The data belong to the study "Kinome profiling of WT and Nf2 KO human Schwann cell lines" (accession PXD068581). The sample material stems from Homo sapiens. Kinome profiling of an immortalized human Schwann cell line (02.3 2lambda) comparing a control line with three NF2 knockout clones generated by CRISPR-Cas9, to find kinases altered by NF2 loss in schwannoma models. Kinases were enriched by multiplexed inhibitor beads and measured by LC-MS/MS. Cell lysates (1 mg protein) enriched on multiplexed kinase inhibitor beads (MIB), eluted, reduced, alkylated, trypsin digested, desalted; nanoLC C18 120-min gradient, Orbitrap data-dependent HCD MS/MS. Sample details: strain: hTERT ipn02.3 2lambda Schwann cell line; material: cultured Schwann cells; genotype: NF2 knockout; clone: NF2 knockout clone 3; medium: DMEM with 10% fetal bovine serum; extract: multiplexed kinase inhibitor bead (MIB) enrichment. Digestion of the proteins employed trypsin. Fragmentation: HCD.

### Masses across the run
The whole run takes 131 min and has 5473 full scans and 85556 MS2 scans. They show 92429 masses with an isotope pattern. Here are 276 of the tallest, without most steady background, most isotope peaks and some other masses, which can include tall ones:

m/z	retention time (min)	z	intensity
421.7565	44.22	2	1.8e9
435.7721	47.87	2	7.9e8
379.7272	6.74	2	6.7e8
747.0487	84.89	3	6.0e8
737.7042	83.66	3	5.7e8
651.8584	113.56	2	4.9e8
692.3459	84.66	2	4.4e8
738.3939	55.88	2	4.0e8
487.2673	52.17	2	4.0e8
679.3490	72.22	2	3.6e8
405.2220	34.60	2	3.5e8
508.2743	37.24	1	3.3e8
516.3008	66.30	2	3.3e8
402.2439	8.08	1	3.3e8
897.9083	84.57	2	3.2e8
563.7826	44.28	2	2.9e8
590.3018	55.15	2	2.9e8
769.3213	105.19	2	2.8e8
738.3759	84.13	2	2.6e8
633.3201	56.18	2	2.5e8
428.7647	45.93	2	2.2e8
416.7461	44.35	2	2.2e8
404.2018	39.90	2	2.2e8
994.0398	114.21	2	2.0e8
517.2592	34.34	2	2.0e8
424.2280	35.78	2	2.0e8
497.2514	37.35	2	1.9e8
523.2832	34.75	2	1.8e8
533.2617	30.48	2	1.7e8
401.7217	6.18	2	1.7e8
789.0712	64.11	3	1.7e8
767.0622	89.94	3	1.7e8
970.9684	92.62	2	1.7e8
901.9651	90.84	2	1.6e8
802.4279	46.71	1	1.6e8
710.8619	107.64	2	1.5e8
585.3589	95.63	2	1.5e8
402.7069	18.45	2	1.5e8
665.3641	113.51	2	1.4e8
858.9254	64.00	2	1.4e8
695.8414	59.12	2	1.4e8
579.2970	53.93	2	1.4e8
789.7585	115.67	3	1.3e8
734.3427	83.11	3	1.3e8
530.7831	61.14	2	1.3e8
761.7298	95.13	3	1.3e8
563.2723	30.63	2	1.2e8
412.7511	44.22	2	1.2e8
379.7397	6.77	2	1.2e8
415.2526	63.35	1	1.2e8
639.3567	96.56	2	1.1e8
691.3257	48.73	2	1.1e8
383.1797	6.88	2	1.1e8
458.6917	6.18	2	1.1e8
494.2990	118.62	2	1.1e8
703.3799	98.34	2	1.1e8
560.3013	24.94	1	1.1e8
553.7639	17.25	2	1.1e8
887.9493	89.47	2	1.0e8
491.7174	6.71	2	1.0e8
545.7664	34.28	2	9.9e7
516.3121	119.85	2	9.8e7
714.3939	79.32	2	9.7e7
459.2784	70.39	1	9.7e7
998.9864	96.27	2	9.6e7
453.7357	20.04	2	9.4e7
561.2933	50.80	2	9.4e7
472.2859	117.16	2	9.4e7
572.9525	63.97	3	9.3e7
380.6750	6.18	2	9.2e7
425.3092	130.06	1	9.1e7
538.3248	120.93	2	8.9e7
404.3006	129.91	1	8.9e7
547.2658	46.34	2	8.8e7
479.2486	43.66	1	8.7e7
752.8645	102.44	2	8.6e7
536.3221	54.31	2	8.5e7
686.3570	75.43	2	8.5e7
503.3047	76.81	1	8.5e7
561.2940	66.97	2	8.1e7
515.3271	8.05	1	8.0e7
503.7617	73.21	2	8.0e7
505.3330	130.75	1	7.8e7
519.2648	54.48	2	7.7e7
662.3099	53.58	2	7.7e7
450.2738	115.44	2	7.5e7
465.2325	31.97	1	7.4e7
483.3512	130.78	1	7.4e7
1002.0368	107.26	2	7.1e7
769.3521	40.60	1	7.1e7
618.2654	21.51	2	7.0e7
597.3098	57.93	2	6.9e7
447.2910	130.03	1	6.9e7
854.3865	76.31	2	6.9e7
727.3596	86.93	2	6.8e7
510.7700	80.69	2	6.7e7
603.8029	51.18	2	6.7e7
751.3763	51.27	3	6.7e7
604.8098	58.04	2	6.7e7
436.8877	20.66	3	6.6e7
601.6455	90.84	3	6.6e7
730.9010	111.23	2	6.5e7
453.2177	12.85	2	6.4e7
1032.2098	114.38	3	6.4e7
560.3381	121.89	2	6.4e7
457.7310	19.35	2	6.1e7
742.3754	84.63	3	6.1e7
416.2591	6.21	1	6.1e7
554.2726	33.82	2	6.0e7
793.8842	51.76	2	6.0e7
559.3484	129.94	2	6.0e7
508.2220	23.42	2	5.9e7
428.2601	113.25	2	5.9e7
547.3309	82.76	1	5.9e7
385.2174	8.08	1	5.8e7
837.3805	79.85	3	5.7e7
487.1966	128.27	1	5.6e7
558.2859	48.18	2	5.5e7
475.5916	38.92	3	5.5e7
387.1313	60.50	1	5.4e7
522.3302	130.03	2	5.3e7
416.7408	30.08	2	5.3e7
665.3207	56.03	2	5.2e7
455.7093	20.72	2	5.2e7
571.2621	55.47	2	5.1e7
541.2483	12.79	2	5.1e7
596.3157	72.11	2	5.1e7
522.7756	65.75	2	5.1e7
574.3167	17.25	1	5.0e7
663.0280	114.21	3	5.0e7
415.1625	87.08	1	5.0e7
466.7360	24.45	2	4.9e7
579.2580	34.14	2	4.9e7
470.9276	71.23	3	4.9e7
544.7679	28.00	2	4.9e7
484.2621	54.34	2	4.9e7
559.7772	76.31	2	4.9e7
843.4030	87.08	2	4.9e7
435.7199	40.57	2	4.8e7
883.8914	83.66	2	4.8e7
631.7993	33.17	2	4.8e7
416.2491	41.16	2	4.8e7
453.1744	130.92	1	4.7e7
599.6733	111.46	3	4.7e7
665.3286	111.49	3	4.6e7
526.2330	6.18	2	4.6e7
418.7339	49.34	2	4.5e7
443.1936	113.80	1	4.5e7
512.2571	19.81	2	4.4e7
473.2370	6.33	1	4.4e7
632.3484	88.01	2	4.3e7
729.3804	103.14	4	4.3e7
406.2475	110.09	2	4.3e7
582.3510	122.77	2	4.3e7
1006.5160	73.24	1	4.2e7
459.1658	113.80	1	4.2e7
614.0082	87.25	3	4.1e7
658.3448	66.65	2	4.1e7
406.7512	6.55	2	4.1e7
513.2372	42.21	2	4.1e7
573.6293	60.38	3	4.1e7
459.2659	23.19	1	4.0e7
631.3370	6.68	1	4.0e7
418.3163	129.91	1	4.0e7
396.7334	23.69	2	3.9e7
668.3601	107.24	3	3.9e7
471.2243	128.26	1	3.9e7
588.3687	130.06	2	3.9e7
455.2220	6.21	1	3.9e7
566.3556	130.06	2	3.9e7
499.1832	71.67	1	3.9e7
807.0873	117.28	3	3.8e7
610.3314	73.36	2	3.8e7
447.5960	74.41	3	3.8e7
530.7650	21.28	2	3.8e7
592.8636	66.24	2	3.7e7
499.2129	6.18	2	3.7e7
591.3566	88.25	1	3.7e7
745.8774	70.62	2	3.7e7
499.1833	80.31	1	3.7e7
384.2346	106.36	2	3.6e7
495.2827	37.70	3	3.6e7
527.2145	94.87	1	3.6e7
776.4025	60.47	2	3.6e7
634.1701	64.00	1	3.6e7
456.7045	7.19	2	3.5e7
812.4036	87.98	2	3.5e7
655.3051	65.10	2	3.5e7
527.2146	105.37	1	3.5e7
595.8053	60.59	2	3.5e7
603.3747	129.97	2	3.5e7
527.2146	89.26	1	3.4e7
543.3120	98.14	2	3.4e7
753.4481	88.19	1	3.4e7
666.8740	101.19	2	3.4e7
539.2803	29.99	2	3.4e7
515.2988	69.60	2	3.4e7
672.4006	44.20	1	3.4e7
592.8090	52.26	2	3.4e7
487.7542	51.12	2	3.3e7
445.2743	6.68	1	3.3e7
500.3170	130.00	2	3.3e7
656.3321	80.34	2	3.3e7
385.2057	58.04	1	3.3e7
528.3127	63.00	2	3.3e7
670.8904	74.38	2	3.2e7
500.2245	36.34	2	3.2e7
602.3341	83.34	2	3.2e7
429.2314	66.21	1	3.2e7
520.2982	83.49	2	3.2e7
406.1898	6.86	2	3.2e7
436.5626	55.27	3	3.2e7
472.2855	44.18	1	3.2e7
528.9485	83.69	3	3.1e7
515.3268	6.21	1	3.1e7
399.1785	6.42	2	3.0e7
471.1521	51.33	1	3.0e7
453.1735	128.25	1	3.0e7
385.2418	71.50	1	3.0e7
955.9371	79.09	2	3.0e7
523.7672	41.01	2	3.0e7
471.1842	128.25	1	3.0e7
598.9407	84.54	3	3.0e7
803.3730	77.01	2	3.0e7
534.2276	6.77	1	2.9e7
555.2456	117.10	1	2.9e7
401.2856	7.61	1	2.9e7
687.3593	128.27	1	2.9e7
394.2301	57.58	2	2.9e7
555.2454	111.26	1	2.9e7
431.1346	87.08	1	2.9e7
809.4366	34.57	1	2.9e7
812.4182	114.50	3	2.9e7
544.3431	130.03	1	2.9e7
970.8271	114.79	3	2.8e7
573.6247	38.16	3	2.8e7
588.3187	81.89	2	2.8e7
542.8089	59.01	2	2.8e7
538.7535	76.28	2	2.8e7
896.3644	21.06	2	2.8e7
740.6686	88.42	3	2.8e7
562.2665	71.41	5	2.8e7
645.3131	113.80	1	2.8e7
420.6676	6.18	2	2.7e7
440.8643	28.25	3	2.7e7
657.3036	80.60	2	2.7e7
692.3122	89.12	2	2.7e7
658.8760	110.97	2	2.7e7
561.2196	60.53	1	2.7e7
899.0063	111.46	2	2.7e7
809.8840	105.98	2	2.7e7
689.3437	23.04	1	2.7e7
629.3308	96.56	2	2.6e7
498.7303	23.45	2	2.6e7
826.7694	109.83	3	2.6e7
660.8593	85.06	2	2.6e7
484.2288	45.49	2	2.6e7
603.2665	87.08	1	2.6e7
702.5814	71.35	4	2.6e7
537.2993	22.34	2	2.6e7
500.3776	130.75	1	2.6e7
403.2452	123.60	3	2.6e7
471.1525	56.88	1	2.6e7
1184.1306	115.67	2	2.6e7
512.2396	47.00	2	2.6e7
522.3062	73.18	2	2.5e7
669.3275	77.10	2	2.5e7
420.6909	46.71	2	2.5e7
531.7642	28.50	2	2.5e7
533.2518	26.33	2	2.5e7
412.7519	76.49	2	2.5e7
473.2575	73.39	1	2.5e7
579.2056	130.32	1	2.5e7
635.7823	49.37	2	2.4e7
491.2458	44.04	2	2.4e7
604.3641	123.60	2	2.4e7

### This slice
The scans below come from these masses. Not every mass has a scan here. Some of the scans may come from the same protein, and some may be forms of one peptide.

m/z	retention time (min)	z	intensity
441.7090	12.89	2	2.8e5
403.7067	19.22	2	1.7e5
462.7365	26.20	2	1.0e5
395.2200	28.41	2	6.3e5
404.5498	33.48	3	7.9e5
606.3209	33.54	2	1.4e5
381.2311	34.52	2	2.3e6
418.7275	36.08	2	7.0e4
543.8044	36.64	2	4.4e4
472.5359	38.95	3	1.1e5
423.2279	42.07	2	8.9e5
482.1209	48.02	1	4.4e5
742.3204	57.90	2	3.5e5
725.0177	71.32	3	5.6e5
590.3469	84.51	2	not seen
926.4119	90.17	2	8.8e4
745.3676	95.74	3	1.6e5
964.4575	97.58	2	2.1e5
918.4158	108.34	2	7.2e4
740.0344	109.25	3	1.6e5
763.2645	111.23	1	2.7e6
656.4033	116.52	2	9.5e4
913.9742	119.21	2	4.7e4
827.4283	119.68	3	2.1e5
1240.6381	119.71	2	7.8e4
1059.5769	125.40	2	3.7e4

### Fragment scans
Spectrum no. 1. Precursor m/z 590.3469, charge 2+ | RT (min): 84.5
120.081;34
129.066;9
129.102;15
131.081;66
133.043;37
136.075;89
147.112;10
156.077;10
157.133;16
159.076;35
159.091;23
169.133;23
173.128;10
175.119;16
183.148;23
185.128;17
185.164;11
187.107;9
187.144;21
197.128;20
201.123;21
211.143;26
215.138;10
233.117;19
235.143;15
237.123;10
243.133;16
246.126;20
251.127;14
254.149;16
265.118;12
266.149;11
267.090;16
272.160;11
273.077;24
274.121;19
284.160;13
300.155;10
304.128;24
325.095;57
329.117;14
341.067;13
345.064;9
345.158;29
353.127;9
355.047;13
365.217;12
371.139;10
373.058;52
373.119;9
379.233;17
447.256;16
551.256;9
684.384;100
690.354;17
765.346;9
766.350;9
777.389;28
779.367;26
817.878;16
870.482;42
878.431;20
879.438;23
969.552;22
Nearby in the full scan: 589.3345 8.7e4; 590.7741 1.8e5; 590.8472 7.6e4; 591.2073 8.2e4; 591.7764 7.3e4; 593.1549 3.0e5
Proposed peptide: LPVSVPMPIAR [70%]
Identified fragments:
| m/z | ion |
|---|---|
| 175.119 | y1 |
| 684.384 | y6 |
| 870.482 | y8 |
| 969.552 | y9 |
| 211.143 | b2 |
| 379.233 | b4-H2O |
| 183.148 | a2 |

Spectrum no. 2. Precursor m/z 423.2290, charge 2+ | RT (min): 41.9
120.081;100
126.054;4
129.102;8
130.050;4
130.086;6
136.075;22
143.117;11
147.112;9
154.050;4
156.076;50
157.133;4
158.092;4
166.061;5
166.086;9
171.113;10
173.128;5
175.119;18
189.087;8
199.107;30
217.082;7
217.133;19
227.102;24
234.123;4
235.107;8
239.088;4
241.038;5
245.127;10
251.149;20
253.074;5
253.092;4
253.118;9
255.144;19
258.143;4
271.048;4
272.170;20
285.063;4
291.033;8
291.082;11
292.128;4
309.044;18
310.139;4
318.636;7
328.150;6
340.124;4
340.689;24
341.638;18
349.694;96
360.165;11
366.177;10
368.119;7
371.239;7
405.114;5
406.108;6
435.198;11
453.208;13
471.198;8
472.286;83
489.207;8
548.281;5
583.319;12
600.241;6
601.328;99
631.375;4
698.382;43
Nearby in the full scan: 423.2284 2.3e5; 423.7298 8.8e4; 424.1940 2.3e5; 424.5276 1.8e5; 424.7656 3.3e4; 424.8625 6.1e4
Proposed peptide: FPETVPR [99%]
Identified fragments:
| m/z | ion |
|---|---|
| 175.119 | y1 |
| 272.170 | y2 |
| 371.239 | y3 |
| 472.286 | y4 |
| 601.328 | y5 |
| 698.382 | y6 |
| 349.694 | y6++ |
| 245.127 | b2 |
| 158.092 | y1-NH3 |
| 255.144 | y2-NH3 |
| 583.319 | y5-H2O |
| 340.689 | y6-H2O++ |
| 217.133 | a2 |
| 199.107 | int PE-CO |
| 227.102 | int PE |
| 310.139 | int PET-H2O |
| 328.150 | int PET |
| 120.081 | immonium F |

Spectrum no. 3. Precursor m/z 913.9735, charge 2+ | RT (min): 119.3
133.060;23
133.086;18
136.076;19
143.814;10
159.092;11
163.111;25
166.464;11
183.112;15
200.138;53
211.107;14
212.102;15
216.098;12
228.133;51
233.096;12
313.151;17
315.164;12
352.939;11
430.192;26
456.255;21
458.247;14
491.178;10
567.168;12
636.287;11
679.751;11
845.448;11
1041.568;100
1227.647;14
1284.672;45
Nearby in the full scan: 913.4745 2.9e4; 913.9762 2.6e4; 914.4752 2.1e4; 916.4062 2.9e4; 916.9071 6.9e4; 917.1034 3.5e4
Proposed peptide: NLSDIGWPVFEIPSPR [99%]
Identified fragments:
| m/z | ion |
|---|---|
| 456.255 | y4 |
| 845.448 | y7 |
| 1041.568 | y9 |
| 1227.647 | y10 |
| 1284.672 | y11 |
| 228.133 | b2 |
| 315.164 | b3 |
| 430.192 | b4 |
| 211.107 | b2-NH3 |
| 200.138 | a2 |
| 159.092 | immonium W |

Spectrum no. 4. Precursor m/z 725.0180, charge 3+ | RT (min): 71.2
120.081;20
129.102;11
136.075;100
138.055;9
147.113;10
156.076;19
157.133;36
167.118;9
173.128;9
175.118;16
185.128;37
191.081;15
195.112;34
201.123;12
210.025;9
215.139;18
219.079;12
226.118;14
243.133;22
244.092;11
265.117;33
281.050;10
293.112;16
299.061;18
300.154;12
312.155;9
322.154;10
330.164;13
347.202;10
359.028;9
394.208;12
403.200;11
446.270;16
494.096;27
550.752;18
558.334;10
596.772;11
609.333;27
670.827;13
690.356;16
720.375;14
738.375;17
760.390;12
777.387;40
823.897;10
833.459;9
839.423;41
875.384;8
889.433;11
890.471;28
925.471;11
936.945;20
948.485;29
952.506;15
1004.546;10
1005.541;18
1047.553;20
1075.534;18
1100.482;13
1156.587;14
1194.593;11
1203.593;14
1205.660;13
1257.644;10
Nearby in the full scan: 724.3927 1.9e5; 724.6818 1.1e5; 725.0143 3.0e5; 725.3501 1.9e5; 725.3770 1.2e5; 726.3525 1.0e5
Proposed peptide: YENELALHQSVESDVNGLR [90%]
Identified fragments:
| m/z | ion |
|---|---|
| 175.118 | y1 |
| 558.334 | y5 |
| 760.390 | y7 |
| 889.433 | y8 |
| 1075.534 | y10 |
| 1203.593 | y11 |
| 670.827 | y12++ |
| 293.112 | b2 |
| 265.117 | a2 |
| 136.075 | immonium Y |
Another precursor seems to contribute: IADPEHDHTGFLTEYVATR, 3+, precursor 724.68. Ions: b2 185.128, b3 300.154, y3 347.202, y4 446.270, y5 609.333, y6 738.375, y7 839.423, y8 952.506, y10 1156.587, y11 1257.644

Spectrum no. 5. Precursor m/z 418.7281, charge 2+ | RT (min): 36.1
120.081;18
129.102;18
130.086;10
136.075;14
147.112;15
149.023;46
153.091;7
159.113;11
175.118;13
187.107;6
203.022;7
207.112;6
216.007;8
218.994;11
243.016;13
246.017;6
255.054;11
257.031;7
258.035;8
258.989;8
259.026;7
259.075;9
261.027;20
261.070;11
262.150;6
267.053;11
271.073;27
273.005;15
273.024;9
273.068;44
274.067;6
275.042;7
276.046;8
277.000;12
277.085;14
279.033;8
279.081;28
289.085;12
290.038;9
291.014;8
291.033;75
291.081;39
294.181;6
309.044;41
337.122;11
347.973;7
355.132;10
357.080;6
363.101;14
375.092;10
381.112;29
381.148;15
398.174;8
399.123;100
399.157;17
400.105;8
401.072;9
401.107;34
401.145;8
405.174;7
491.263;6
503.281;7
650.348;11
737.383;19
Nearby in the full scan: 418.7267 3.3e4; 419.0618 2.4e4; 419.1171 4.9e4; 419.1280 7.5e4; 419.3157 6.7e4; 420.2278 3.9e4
Proposed peptide: VSFEQVK [90%]
Identified fragments:
| m/z | ion |
|---|---|
| 147.112 | y1 |
| 503.281 | y4 |
| 650.348 | y5 |
| 737.383 | y6 |
| 187.107 | b2 |
| 129.102 | y1-H2O |
| 130.086 | y1-NH3 |
| 159.113 | a2 |
| 120.081 | immonium F |

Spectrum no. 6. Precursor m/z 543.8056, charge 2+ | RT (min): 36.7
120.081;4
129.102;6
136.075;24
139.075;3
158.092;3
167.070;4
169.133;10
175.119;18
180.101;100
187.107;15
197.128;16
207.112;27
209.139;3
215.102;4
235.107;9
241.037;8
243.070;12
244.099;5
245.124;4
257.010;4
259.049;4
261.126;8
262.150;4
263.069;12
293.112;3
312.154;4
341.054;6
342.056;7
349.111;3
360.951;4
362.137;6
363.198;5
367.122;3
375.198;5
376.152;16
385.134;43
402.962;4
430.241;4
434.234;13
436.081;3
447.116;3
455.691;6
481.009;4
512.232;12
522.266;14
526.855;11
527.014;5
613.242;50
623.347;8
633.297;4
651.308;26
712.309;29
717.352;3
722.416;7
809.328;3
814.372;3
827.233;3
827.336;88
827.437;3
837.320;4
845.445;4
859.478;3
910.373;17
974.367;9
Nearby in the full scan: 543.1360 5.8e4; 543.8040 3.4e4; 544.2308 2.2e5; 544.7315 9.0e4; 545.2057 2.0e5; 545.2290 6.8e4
Proposed peptide: GAVHVYATLR [90%]
Identified fragments:
| m/z | ion |
|---|---|
| 175.119 | y1 |
| 623.347 | y5 |
| 722.416 | y6 |
| 859.478 | y7 |
| 430.241 | y7++ |
| 158.092 | y1-NH3 |
| 136.075 | immonium Y |

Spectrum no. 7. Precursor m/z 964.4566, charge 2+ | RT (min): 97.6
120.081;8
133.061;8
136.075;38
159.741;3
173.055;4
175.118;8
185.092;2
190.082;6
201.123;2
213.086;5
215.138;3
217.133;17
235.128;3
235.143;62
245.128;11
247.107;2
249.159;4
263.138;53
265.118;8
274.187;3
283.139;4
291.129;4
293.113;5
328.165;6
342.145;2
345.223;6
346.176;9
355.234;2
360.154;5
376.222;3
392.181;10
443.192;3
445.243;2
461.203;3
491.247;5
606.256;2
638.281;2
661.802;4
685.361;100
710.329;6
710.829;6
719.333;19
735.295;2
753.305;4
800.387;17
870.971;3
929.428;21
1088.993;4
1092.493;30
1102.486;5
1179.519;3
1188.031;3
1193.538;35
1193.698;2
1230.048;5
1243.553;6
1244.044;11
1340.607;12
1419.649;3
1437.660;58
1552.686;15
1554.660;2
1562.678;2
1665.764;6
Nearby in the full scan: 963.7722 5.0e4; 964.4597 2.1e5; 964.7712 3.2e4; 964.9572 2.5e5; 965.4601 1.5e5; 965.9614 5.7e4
Proposed peptide: VYIDPFTYEDPNEAVR [99%]
Identified fragments:
| m/z | ion |
|---|---|
| 175.118 | y1 |
| 274.187 | y2 |
| 345.223 | y3 |
| 685.361 | y6 |
| 800.387 | y7 |
| 929.428 | y8 |
| 1092.493 | y9 |
| 1193.538 | y10 |
| 1437.660 | y12 |
| 719.333 | y12++ |
| 1552.686 | y13 |
| 1665.764 | y14 |
| 263.138 | b2 |
| 376.222 | b3 |
| 491.247 | b4 |
| 1243.553 | b10 |
| 1340.607 | b11 |
| 661.802 | y11-H2O++ |
| 1419.649 | y12-H2O |
| 710.329 | y12-H2O++ |
| 245.128 | b2-H2O |
| 235.143 | a2 |
| 185.092 | int DP-CO |
| 213.086 | int DP |
| 247.107 | int TY-H2O |
| 265.118 | int TY |
| 293.113 | int YE |
| 328.165 | int PFT-H2O |
| 346.176 | int PFT |
| 360.154 | int DPF |
| 392.181 | int YID |
| 461.203 | int DPFT |
| 638.281 | int PFTYE |
| 753.305 | int PFTYED |
| 120.081 | immonium F |
| 136.075 | immonium Y |
| 710.829 | y12-H2O++ isotope |

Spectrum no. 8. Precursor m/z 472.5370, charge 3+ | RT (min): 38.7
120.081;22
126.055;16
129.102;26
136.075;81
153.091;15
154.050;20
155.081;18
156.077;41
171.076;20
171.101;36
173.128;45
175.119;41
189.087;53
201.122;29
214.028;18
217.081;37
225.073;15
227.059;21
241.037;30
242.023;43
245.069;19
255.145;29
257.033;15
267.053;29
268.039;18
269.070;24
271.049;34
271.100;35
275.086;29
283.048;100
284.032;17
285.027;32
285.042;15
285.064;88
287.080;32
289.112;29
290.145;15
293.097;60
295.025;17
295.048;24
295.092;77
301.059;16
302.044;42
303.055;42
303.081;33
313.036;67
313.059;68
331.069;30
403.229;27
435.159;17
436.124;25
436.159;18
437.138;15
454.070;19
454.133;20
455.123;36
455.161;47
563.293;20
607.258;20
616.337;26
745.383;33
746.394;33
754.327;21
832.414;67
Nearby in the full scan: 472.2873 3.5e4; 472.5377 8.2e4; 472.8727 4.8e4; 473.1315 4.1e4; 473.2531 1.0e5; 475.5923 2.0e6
Proposed peptide: SEAGYGPFGQEHH [65%]
Identified fragments:
| m/z | ion |
|---|---|
| 156.077 | y1 |
| 607.258 | y5 |
| 754.327 | y6 |
| 217.081 | b2 |
| 189.087 | a2 |
| 120.081 | immonium F |
| 136.075 | immonium Y |

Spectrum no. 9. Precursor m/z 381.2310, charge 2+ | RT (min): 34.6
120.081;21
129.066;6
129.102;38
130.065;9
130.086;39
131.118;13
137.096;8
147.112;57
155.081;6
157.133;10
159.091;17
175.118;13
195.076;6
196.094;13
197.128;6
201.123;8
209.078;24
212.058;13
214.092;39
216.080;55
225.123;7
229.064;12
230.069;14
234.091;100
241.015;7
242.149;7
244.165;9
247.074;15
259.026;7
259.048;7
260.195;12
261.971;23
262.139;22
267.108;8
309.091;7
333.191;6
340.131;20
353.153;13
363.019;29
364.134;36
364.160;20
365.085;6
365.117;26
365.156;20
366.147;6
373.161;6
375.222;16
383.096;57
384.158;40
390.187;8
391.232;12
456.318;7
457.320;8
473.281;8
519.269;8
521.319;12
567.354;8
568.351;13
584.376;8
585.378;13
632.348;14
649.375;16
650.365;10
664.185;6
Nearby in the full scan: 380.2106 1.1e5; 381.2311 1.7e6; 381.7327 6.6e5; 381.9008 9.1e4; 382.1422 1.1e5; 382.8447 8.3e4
Proposed peptide: IAGM(+15.99)LLK [25%]
Identified fragments:
| m/z | ion |
|---|---|
| 147.112 | y1 |
| 260.195 | y2 |
| 242.149 | b3 |
| 129.102 | y1-H2O |
| 130.086 | y1-NH3 |
| 456.318 | y4-CH4SO |
| 584.376 | y6-CH4SO |
| 157.133 | a2 |

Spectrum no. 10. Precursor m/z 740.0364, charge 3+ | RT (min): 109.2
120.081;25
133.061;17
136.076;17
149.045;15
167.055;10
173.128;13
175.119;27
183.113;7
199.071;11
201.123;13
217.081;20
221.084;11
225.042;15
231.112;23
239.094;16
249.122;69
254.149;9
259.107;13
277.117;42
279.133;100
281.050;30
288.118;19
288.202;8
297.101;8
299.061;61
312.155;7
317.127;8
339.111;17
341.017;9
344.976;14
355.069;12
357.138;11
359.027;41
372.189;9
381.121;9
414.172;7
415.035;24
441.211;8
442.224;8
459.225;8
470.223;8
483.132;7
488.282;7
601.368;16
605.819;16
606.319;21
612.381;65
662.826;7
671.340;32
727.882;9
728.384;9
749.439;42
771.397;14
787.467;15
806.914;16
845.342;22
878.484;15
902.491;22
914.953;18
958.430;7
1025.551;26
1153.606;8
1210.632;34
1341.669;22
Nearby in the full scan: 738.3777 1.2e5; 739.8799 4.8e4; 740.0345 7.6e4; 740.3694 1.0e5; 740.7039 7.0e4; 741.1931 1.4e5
Proposed peptide: EFLSEASIMGQFEHPNIIR [99%]
Identified fragments:
| m/z | ion |
|---|---|
| 175.119 | y1 |
| 288.202 | y2 |
| 612.381 | y5 |
| 749.439 | y6 |
| 878.484 | y7 |
| 1025.551 | y8 |
| 1153.606 | y9 |
| 1210.632 | y10 |
| 605.819 | y10++ |
| 1341.669 | y11 |
| 671.340 | y11++ |
| 727.882 | y12++ |
| 771.397 | y13++ |
| 806.914 | y14++ |
| 914.953 | y16++ |
| 277.117 | b2 |
| 662.826 | y11-NH3++ |
| 259.107 | b2-H2O |
| 372.189 | b3-H2O |
| 459.225 | b4-H2O |
| 249.122 | a2 |
| 173.128 | int LS-CO |
| 183.113 | int LS-H2O |
| 199.071 | int SE-H2O |
| 201.123 | int LS |
| 217.081 | int SE |
| 288.118 | int SEA |
| 317.127 | int MGQ |
| 120.081 | immonium F |
| 606.319 | y10++ isotope |
| 728.384 | y12++ isotope |

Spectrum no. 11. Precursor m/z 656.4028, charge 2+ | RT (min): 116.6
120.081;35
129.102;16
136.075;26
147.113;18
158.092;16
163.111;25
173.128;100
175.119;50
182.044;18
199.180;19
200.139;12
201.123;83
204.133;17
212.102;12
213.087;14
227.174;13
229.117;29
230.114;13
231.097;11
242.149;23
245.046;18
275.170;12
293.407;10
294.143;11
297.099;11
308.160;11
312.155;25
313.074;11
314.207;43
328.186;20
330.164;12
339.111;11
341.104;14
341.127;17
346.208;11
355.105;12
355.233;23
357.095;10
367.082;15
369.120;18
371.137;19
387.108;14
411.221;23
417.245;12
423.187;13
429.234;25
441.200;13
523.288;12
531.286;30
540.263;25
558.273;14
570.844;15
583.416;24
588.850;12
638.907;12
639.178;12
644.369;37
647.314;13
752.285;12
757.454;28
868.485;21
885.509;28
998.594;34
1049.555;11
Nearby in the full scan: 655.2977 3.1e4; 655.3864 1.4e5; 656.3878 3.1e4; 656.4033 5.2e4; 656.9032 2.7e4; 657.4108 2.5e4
Proposed peptide: SIILQLLNAAAGK [99%]
Identified fragments:
| m/z | ion |
|---|---|
| 147.113 | y1 |
| 204.133 | y2 |
| 275.170 | y3 |
| 346.208 | y4 |
| 417.245 | y5 |
| 531.286 | y6 |
| 644.369 | y7 |
| 757.454 | y8 |
| 885.509 | y9 |
| 998.594 | y10 |
| 201.123 | b2 |
| 314.207 | b3 |
| 129.102 | y1-H2O |
| 868.485 | y9-NH3 |
| 173.128 | a2 |
| 355.233 | int ILQ |

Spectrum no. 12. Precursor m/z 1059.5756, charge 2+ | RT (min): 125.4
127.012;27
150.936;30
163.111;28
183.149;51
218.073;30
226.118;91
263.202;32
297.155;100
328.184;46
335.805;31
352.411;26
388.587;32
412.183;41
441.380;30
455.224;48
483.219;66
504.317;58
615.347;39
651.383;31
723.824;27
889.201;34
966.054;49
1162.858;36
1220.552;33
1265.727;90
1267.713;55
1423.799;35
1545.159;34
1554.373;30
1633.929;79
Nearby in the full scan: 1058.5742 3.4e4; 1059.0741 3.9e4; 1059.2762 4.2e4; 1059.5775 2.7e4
Proposed peptide: not identified

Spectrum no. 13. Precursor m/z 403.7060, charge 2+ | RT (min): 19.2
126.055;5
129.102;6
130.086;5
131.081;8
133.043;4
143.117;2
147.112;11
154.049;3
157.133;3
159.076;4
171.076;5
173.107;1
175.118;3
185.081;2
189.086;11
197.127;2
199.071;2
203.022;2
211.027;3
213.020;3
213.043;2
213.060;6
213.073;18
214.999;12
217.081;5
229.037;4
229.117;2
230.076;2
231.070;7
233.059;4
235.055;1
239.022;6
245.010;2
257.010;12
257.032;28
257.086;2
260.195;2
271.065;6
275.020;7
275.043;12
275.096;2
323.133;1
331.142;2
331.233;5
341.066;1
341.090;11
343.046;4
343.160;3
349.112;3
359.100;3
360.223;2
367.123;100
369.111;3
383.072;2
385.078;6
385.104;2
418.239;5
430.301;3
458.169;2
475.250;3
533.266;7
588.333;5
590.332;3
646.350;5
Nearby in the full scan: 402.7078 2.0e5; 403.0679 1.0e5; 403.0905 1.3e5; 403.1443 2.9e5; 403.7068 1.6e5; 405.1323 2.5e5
Proposed peptide: ESC(+57.02)VAIK [90%]
Identified fragments:
| m/z | ion |
|---|---|
| 147.112 | y1 |
| 260.195 | y2 |
| 331.233 | y3 |
| 430.301 | y4 |
| 590.332 | y5 |
| 217.081 | b2 |
| 129.102 | y1-H2O |
| 130.086 | y1-NH3 |
| 199.071 | b2-H2O |
| 359.100 | b3-H2O |
| 458.169 | b4-H2O |
| 189.086 | a2 |
| 349.112 | a3 |
| 133.043 | immonium C(cam) |

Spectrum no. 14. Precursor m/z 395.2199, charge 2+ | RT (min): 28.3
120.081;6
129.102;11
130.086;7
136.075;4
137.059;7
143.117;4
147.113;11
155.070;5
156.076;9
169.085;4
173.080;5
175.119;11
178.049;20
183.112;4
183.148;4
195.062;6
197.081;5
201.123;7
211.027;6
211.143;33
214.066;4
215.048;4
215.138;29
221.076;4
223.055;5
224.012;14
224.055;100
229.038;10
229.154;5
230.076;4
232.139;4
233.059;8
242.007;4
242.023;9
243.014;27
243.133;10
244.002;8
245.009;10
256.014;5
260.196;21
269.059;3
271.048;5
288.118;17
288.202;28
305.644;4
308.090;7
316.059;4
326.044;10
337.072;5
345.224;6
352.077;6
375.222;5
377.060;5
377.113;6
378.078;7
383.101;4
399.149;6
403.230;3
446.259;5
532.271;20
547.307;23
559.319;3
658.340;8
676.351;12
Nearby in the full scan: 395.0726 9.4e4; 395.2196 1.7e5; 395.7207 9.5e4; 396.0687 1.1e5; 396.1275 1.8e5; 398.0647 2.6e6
Proposed peptide: LETADLK [99%]
Identified fragments:
| m/z | ion |
|---|---|
| 147.113 | y1 |
| 260.196 | y2 |
| 375.222 | y3 |
| 446.259 | y4 |
| 547.307 | y5 |
| 676.351 | y6 |
| 243.133 | b2 |
| 129.102 | y1-H2O |
| 130.086 | y1-NH3 |
| 658.340 | y6-H2O |
| 215.138 | a2 |
| 288.118 | int TAD |

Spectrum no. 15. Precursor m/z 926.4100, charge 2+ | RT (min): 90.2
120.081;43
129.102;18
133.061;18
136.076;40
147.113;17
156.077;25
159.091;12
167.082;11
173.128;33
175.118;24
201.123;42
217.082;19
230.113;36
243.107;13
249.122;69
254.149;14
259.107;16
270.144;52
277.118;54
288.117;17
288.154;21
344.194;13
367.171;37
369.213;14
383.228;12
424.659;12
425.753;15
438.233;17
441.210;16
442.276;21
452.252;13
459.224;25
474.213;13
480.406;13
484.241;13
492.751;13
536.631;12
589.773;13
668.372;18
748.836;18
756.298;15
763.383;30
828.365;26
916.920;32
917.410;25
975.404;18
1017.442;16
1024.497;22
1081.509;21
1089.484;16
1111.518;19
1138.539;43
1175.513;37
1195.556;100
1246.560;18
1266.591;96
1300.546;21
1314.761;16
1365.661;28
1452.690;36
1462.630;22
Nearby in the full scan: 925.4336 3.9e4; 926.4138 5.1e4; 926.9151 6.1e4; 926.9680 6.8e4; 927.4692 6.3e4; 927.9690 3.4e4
Proposed peptide: EFLSEASIM(+15.99)GQFEHPN [99%]
Identified fragments:
| m/z | ion |
|---|---|
| 133.061 | y1 |
| 230.113 | y2 |
| 367.171 | y3 |
| 828.365 | y7 |
| 975.404 | y8 |
| 1175.513 | y10 |
| 1246.560 | y11 |
| 1462.630 | y13 |
| 277.118 | b2 |
| 1111.518 | y10-CH4SO |
| 259.107 | b2-H2O |
| 459.224 | b4-H2O |
| 249.122 | a2 |
| 917.410 | prec-H2O++ |
| 288.117 | int SEA |
| 120.081 | immonium F |

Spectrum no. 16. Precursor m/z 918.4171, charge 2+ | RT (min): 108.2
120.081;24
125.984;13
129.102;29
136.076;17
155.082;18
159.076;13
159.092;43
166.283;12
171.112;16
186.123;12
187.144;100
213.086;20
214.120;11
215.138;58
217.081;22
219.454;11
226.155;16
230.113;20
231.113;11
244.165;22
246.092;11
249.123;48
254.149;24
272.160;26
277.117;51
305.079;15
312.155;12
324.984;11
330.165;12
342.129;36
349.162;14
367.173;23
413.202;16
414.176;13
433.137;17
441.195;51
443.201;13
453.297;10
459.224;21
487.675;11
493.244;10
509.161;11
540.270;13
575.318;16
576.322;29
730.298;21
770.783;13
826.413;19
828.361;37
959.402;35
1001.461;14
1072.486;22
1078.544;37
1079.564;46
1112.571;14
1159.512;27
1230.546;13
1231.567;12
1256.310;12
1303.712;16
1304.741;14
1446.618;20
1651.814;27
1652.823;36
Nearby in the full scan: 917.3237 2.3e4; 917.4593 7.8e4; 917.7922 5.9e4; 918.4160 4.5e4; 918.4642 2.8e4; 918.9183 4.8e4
Compared with scan 15, the neutral mass is about 15.99 Da lighter. Shared peaks include scan 15's b2, y2, y3 and y7. Moved by the same mass: scan 15's y8 to 959.402, y10 to 1159.512, y13 to 1446.618.
Proposed peptide: EFLSEASIMGQFEHPN [99%]
Identified fragments:
| m/z | ion |
|---|---|
| 230.113 | y2 |
| 367.173 | y3 |
| 828.361 | y7 |
| 959.402 | y8 |
| 1072.486 | y9 |
| 1159.512 | y10 |
| 1230.546 | y11 |
| 1446.618 | y13 |
| 277.117 | b2 |
| 213.086 | y2-NH3 |
| 349.162 | y3-H2O |
| 459.224 | b4-H2O |
| 249.123 | a2 |
| 254.149 | int ASI-H2O |
| 272.160 | int ASI |
| 312.155 | int LSE-H2O |
| 330.165 | int LSE |
| 414.176 | int FEH |
| 120.081 | immonium F |

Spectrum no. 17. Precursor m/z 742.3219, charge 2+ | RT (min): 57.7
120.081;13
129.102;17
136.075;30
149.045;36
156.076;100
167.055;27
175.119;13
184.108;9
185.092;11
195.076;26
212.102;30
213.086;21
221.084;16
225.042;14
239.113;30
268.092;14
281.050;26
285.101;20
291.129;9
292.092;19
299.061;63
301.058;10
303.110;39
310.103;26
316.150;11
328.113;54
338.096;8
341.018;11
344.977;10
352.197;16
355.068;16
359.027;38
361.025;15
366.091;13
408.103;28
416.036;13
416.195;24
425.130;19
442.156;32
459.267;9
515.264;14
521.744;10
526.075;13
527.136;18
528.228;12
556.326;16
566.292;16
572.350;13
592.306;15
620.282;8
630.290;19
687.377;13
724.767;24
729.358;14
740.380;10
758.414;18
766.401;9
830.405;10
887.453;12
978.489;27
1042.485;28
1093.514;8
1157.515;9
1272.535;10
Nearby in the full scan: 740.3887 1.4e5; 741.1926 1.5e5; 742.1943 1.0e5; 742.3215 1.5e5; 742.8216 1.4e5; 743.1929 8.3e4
Proposed peptide: NPDDPDTVDVIM(+15.99)H [99%]
Identified fragments:
| m/z | ion |
|---|---|
| 156.076 | y1 |
| 303.110 | y2 |
| 416.195 | y3 |
| 515.264 | y4 |
| 630.290 | y5 |
| 729.358 | y6 |
| 830.405 | y7 |
| 1042.485 | y9 |
| 521.744 | y9++ |
| 1157.515 | y10 |
| 1272.535 | y11 |
| 212.102 | b2 |
| 442.156 | b4 |
| 239.113 | y2-CH4SO |
| 285.101 | y2-H2O |
| 352.197 | y3-CH4SO |
| 566.292 | y5-CH4SO |
| 978.489 | y9-CH4SO |
| 1093.514 | y10-CH4SO |
| 195.076 | b2-NH3 |
| 310.103 | b3-NH3 |
| 425.130 | b4-NH3 |
| 184.108 | a2 |
| 316.150 | int DTV |
| 328.113 | int PDD |
| 528.228 | int PDTVD |

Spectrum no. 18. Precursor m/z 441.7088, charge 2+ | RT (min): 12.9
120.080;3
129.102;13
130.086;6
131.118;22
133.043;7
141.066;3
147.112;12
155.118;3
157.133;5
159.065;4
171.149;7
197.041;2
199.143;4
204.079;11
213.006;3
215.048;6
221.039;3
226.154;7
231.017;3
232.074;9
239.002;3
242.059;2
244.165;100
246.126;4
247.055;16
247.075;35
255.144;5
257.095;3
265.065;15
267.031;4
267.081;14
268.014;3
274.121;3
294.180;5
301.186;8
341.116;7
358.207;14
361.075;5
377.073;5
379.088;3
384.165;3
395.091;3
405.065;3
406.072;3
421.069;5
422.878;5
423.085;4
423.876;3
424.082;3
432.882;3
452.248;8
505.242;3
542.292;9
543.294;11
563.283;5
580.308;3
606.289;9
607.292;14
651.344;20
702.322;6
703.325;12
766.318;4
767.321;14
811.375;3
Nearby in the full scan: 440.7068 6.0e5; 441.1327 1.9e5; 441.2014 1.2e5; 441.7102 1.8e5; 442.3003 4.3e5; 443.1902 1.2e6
Proposed peptide: AC(+57.02)AQGTFK [99%]
Identified fragments:
| m/z | ion |
|---|---|
| 147.112 | y1 |
| 294.180 | y2 |
| 452.248 | y4 |
| 580.308 | y5 |
| 651.344 | y6 |
| 811.375 | y7 |
| 232.074 | b2 |
| 129.102 | y1-H2O |
| 130.086 | y1-NH3 |
| 563.283 | y5-NH3 |
| 204.079 | a2 |
| 120.080 | immonium F |
| 133.043 | immonium C(cam) |

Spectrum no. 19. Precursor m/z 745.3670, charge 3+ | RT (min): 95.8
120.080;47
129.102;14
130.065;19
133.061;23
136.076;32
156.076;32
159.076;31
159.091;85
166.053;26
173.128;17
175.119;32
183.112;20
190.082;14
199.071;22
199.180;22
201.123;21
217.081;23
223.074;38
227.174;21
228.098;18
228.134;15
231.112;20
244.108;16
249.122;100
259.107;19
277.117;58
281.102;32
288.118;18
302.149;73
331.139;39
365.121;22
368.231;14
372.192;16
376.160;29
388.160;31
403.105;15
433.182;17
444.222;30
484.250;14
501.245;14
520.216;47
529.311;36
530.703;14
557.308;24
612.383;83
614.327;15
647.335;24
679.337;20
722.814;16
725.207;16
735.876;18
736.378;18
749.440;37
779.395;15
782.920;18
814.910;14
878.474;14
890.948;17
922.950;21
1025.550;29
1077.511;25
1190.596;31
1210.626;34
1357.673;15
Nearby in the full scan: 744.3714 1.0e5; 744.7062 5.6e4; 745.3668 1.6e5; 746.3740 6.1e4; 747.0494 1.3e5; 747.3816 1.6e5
Against scan 10, the neutral mass is about 15.99 Da heavier. Shared peaks include that scan's b2, y1, y5, y6, y7, y8 and y10. Shifted by that mass, divided by the ion's charge: that scan's y11 to 1357.673, y11++ to 679.337, y12++ to 735.876, y13++ to 779.395, y14++ to 814.910.
Proposed peptide: EFLSEASIM(+15.99)GQFEHPNIIR [99%]
Identified fragments:
| m/z | ion |
|---|---|
| 175.119 | y1 |
| 612.383 | y5 |
| 749.440 | y6 |
| 878.474 | y7 |
| 1025.550 | y8 |
| 1210.626 | y10 |
| 1357.673 | y11 |
| 679.337 | y11++ |
| 735.876 | y12++ |
| 779.395 | y13++ |
| 814.910 | y14++ |
| 922.950 | y16++ |
| 277.117 | b2 |
| 647.335 | y11-CH4SO++ |
| 890.948 | y16-CH4SO++ |
| 259.107 | b2-H2O |
| 372.192 | b3-H2O |
| 249.122 | a2 |
| 288.118 | int SEA |
| 120.080 | immonium F |
| 736.378 | y12++ isotope |

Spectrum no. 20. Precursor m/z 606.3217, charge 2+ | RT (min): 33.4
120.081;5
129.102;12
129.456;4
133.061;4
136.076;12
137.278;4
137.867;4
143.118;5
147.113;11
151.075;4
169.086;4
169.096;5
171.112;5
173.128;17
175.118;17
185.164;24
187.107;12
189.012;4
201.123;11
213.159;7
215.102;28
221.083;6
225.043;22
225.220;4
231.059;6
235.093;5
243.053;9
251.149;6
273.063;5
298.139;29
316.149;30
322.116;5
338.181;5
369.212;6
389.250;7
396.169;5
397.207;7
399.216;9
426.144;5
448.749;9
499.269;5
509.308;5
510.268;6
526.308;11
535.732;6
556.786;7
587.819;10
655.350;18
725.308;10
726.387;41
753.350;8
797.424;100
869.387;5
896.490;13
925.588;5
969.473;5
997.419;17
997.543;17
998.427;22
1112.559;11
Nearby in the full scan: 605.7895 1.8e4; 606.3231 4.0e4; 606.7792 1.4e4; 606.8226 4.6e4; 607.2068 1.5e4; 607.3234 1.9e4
Proposed peptide: VDTVAAEHLTR [99%]
Identified fragments:
| m/z | ion |
|---|---|
| 175.118 | y1 |
| 389.250 | y3 |
| 526.308 | y4 |
| 655.350 | y5 |
| 726.387 | y6 |
| 797.424 | y7 |
| 399.216 | y7++ |
| 896.490 | y8 |
| 448.749 | y8++ |
| 997.543 | y9 |
| 499.269 | y9++ |
| 1112.559 | y10 |
| 556.786 | y10++ |
| 215.102 | b2 |
| 316.149 | b3 |
| 298.139 | b3-H2O |
| 397.207 | b4-H2O |
| 187.107 | a2 |
| 143.118 | int VA-CO |
| 171.112 | int VA |
| 173.128 | int TV-CO |
| 201.123 | int TV |
| 251.149 | int HL |

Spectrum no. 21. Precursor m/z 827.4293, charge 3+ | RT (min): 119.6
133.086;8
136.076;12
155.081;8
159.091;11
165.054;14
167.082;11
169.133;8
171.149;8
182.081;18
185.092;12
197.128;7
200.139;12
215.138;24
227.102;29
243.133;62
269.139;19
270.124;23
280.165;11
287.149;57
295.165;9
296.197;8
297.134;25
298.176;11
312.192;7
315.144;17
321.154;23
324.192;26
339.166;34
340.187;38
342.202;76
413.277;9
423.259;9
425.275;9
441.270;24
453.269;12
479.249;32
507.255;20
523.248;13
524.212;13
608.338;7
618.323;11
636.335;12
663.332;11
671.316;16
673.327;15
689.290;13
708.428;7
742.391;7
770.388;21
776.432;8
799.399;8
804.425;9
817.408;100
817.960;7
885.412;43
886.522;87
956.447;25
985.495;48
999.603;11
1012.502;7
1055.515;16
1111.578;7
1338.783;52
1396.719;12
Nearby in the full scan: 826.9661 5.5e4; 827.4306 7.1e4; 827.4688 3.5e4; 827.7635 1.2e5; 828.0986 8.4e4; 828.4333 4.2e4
Proposed peptide: ELVVPVAGSC(+57.02)VVDAVPAPGPSPSLY [99%]
Identified fragments:
| m/z | ion |
|---|---|
| 182.081 | y1 |
| 295.165 | y2 |
| 479.249 | y4 |
| 663.332 | y6 |
| 817.408 | y8 |
| 985.495 | y10 |
| 243.133 | b2 |
| 342.202 | b3 |
| 441.270 | b4 |
| 708.428 | b7 |
| 1012.502 | b10 |
| 1111.578 | b11 |
| 1396.719 | b14 |
| 799.399 | y8-H2O |
| 324.192 | b3-H2O |
| 423.259 | b4-H2O |
| 215.138 | a2 |
| 413.277 | a4 |
| 280.165 | int PSL-H2O |
| 296.197 | int VVP |
| 298.176 | int PSL |
| 339.166 | int PGPS |
| 507.255 | int PAPGPS |
| 523.248 | int PGPSPS |
| 136.076 | immonium Y |

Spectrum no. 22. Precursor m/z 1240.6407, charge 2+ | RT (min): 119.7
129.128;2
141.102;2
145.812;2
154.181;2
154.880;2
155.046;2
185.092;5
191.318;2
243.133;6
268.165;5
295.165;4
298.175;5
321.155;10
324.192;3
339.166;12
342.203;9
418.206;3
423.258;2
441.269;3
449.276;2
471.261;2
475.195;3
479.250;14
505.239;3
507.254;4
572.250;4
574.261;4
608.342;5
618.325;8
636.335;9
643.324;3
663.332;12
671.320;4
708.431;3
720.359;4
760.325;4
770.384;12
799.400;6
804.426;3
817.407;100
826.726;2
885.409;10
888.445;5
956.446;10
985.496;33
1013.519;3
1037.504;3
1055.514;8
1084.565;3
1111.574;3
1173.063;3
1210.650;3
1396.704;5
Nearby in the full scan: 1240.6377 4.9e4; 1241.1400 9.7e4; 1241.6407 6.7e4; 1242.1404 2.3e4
The same neutral mass as scan 21, at another charge and at about the same time. Shared peaks include that scan's b7, b11, b14, y2, y4, y6, y8 and y10.
Proposed peptide: ELVVPVAGSC(+57.02)VVDAVPAPGPSPSLY [99%]
Identified fragments:
| m/z | ion |
|---|---|
| 295.165 | y2 |
| 479.250 | y4 |
| 663.332 | y6 |
| 720.359 | y7 |
| 817.407 | y8 |
| 888.445 | y9 |
| 985.496 | y10 |
| 1084.565 | y11 |
| 243.133 | b2 |
| 342.203 | b3 |
| 441.269 | b4 |
| 708.431 | b7 |
| 1111.574 | b11 |
| 1210.650 | b12 |
| 1396.704 | b14 |
| 799.400 | y8-H2O |
| 324.192 | b3-H2O |
| 423.258 | b4-H2O |
| 185.092 | int PS |
| 268.165 | int PVA |
| 298.175 | int PSL |
| 339.166 | int PGPS |
| 507.254 | int PAPGPS |
| 572.250 | int PVAGSC(+57.02) |

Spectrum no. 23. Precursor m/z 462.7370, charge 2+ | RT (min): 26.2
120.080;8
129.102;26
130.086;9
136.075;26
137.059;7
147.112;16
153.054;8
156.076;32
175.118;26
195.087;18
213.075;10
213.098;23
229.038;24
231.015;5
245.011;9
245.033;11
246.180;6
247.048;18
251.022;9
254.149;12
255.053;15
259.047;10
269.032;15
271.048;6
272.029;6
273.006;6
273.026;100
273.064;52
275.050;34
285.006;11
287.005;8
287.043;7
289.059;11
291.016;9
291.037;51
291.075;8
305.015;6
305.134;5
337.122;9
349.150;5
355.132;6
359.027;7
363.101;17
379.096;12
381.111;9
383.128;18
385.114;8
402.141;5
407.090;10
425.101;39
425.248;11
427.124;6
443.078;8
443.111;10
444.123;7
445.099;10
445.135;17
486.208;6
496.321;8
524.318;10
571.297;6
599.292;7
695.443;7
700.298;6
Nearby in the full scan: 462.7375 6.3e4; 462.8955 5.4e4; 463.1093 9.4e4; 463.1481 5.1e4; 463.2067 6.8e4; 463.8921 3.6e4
Proposed peptide: HGQYLIGH [75%]
Identified fragments:
| m/z | ion |
|---|---|
| 156.076 | y1 |
| 213.098 | y2 |
| 195.087 | b2 |
| 486.208 | b4 |
| 599.292 | b5 |
| 305.134 | b3-H2O |
| 571.297 | a5 |
| 136.075 | immonium Y |

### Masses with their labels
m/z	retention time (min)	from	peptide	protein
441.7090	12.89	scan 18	AC(+57.02)AQGTFK	EPHB4
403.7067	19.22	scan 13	ESC(+57.02)VAIK	EPHB4
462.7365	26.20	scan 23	HGQYLIGH (uncertain)	EPHB4, if the peptide is right
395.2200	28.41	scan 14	LETADLK	EPHB4
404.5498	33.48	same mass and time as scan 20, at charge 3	VDTVAAEHLTR	EPHB4
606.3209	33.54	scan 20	VDTVAAEHLTR	EPHB4
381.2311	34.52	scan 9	IAGM(+15.99)LLK (only a guess)	MAP3K4, if the peptide is right
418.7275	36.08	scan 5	VSFEQVK	MAP3K4
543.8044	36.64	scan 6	GAVHVYATLR	EPHB4
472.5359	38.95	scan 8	SEAGYGPFGQEHH (uncertain)	EPHB4, if the peptide is right
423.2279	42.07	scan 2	FPETVPR	EPHB4
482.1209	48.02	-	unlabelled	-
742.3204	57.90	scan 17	NPDDPDTVDVIM(+15.99)H	FLG2, a contaminant
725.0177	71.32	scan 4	YENELALHQSVESDVNGLR	-
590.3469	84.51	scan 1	LPVSVPMPIAR (uncertain)	MAP3K4, if the peptide is right
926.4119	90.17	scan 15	EFLSEASIM(+15.99)GQFEHPN	EPHB4
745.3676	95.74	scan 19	EFLSEASIM(+15.99)GQFEHPNIIR	EPHB4
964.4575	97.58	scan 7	VYIDPFTYEDPNEAVR	EPHB4 (or a close relative)
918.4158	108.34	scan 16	EFLSEASIMGQFEHPN	EPHB4
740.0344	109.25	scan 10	EFLSEASIMGQFEHPNIIR	EPHB4
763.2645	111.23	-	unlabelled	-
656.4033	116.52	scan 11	SIILQLLNAAAGK	MAP3K4
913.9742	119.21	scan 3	NLSDIGWPVFEIPSPR	MAP3K4
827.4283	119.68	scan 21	ELVVPVAGSC(+57.02)VVDAVPAPGPSPSLY	EPHB4
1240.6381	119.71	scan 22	ELVVPVAGSC(+57.02)VVDAVPAPGPSPSLY	EPHB4
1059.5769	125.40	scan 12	unlabelled	-

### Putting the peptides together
- Scans 2, 6, 7, 10, 13, 14, 15, 16, 18, 19, 20, 21 and 22: 10 peptides of Ephrin type-B receptor 4 (EPHB4, P54760). These scans cover residues 25-31, 82-91, 138-148, 207-238, 270-277, 589-604, 641-647 and 660-678 of its 987 residues. 1 of the peptides could also come from a close relative. Scans 8 and 23 may belong here too.
- Scans 3, 5 and 11: 3 peptides of Mitogen-activated protein kinase kinase kinase 4 (MAP3K4, Q9Y6R4). These scans cover residues 349-355, 418-433 and 874-886 of its 1608 residues. Scans 1 and 9 may belong here too.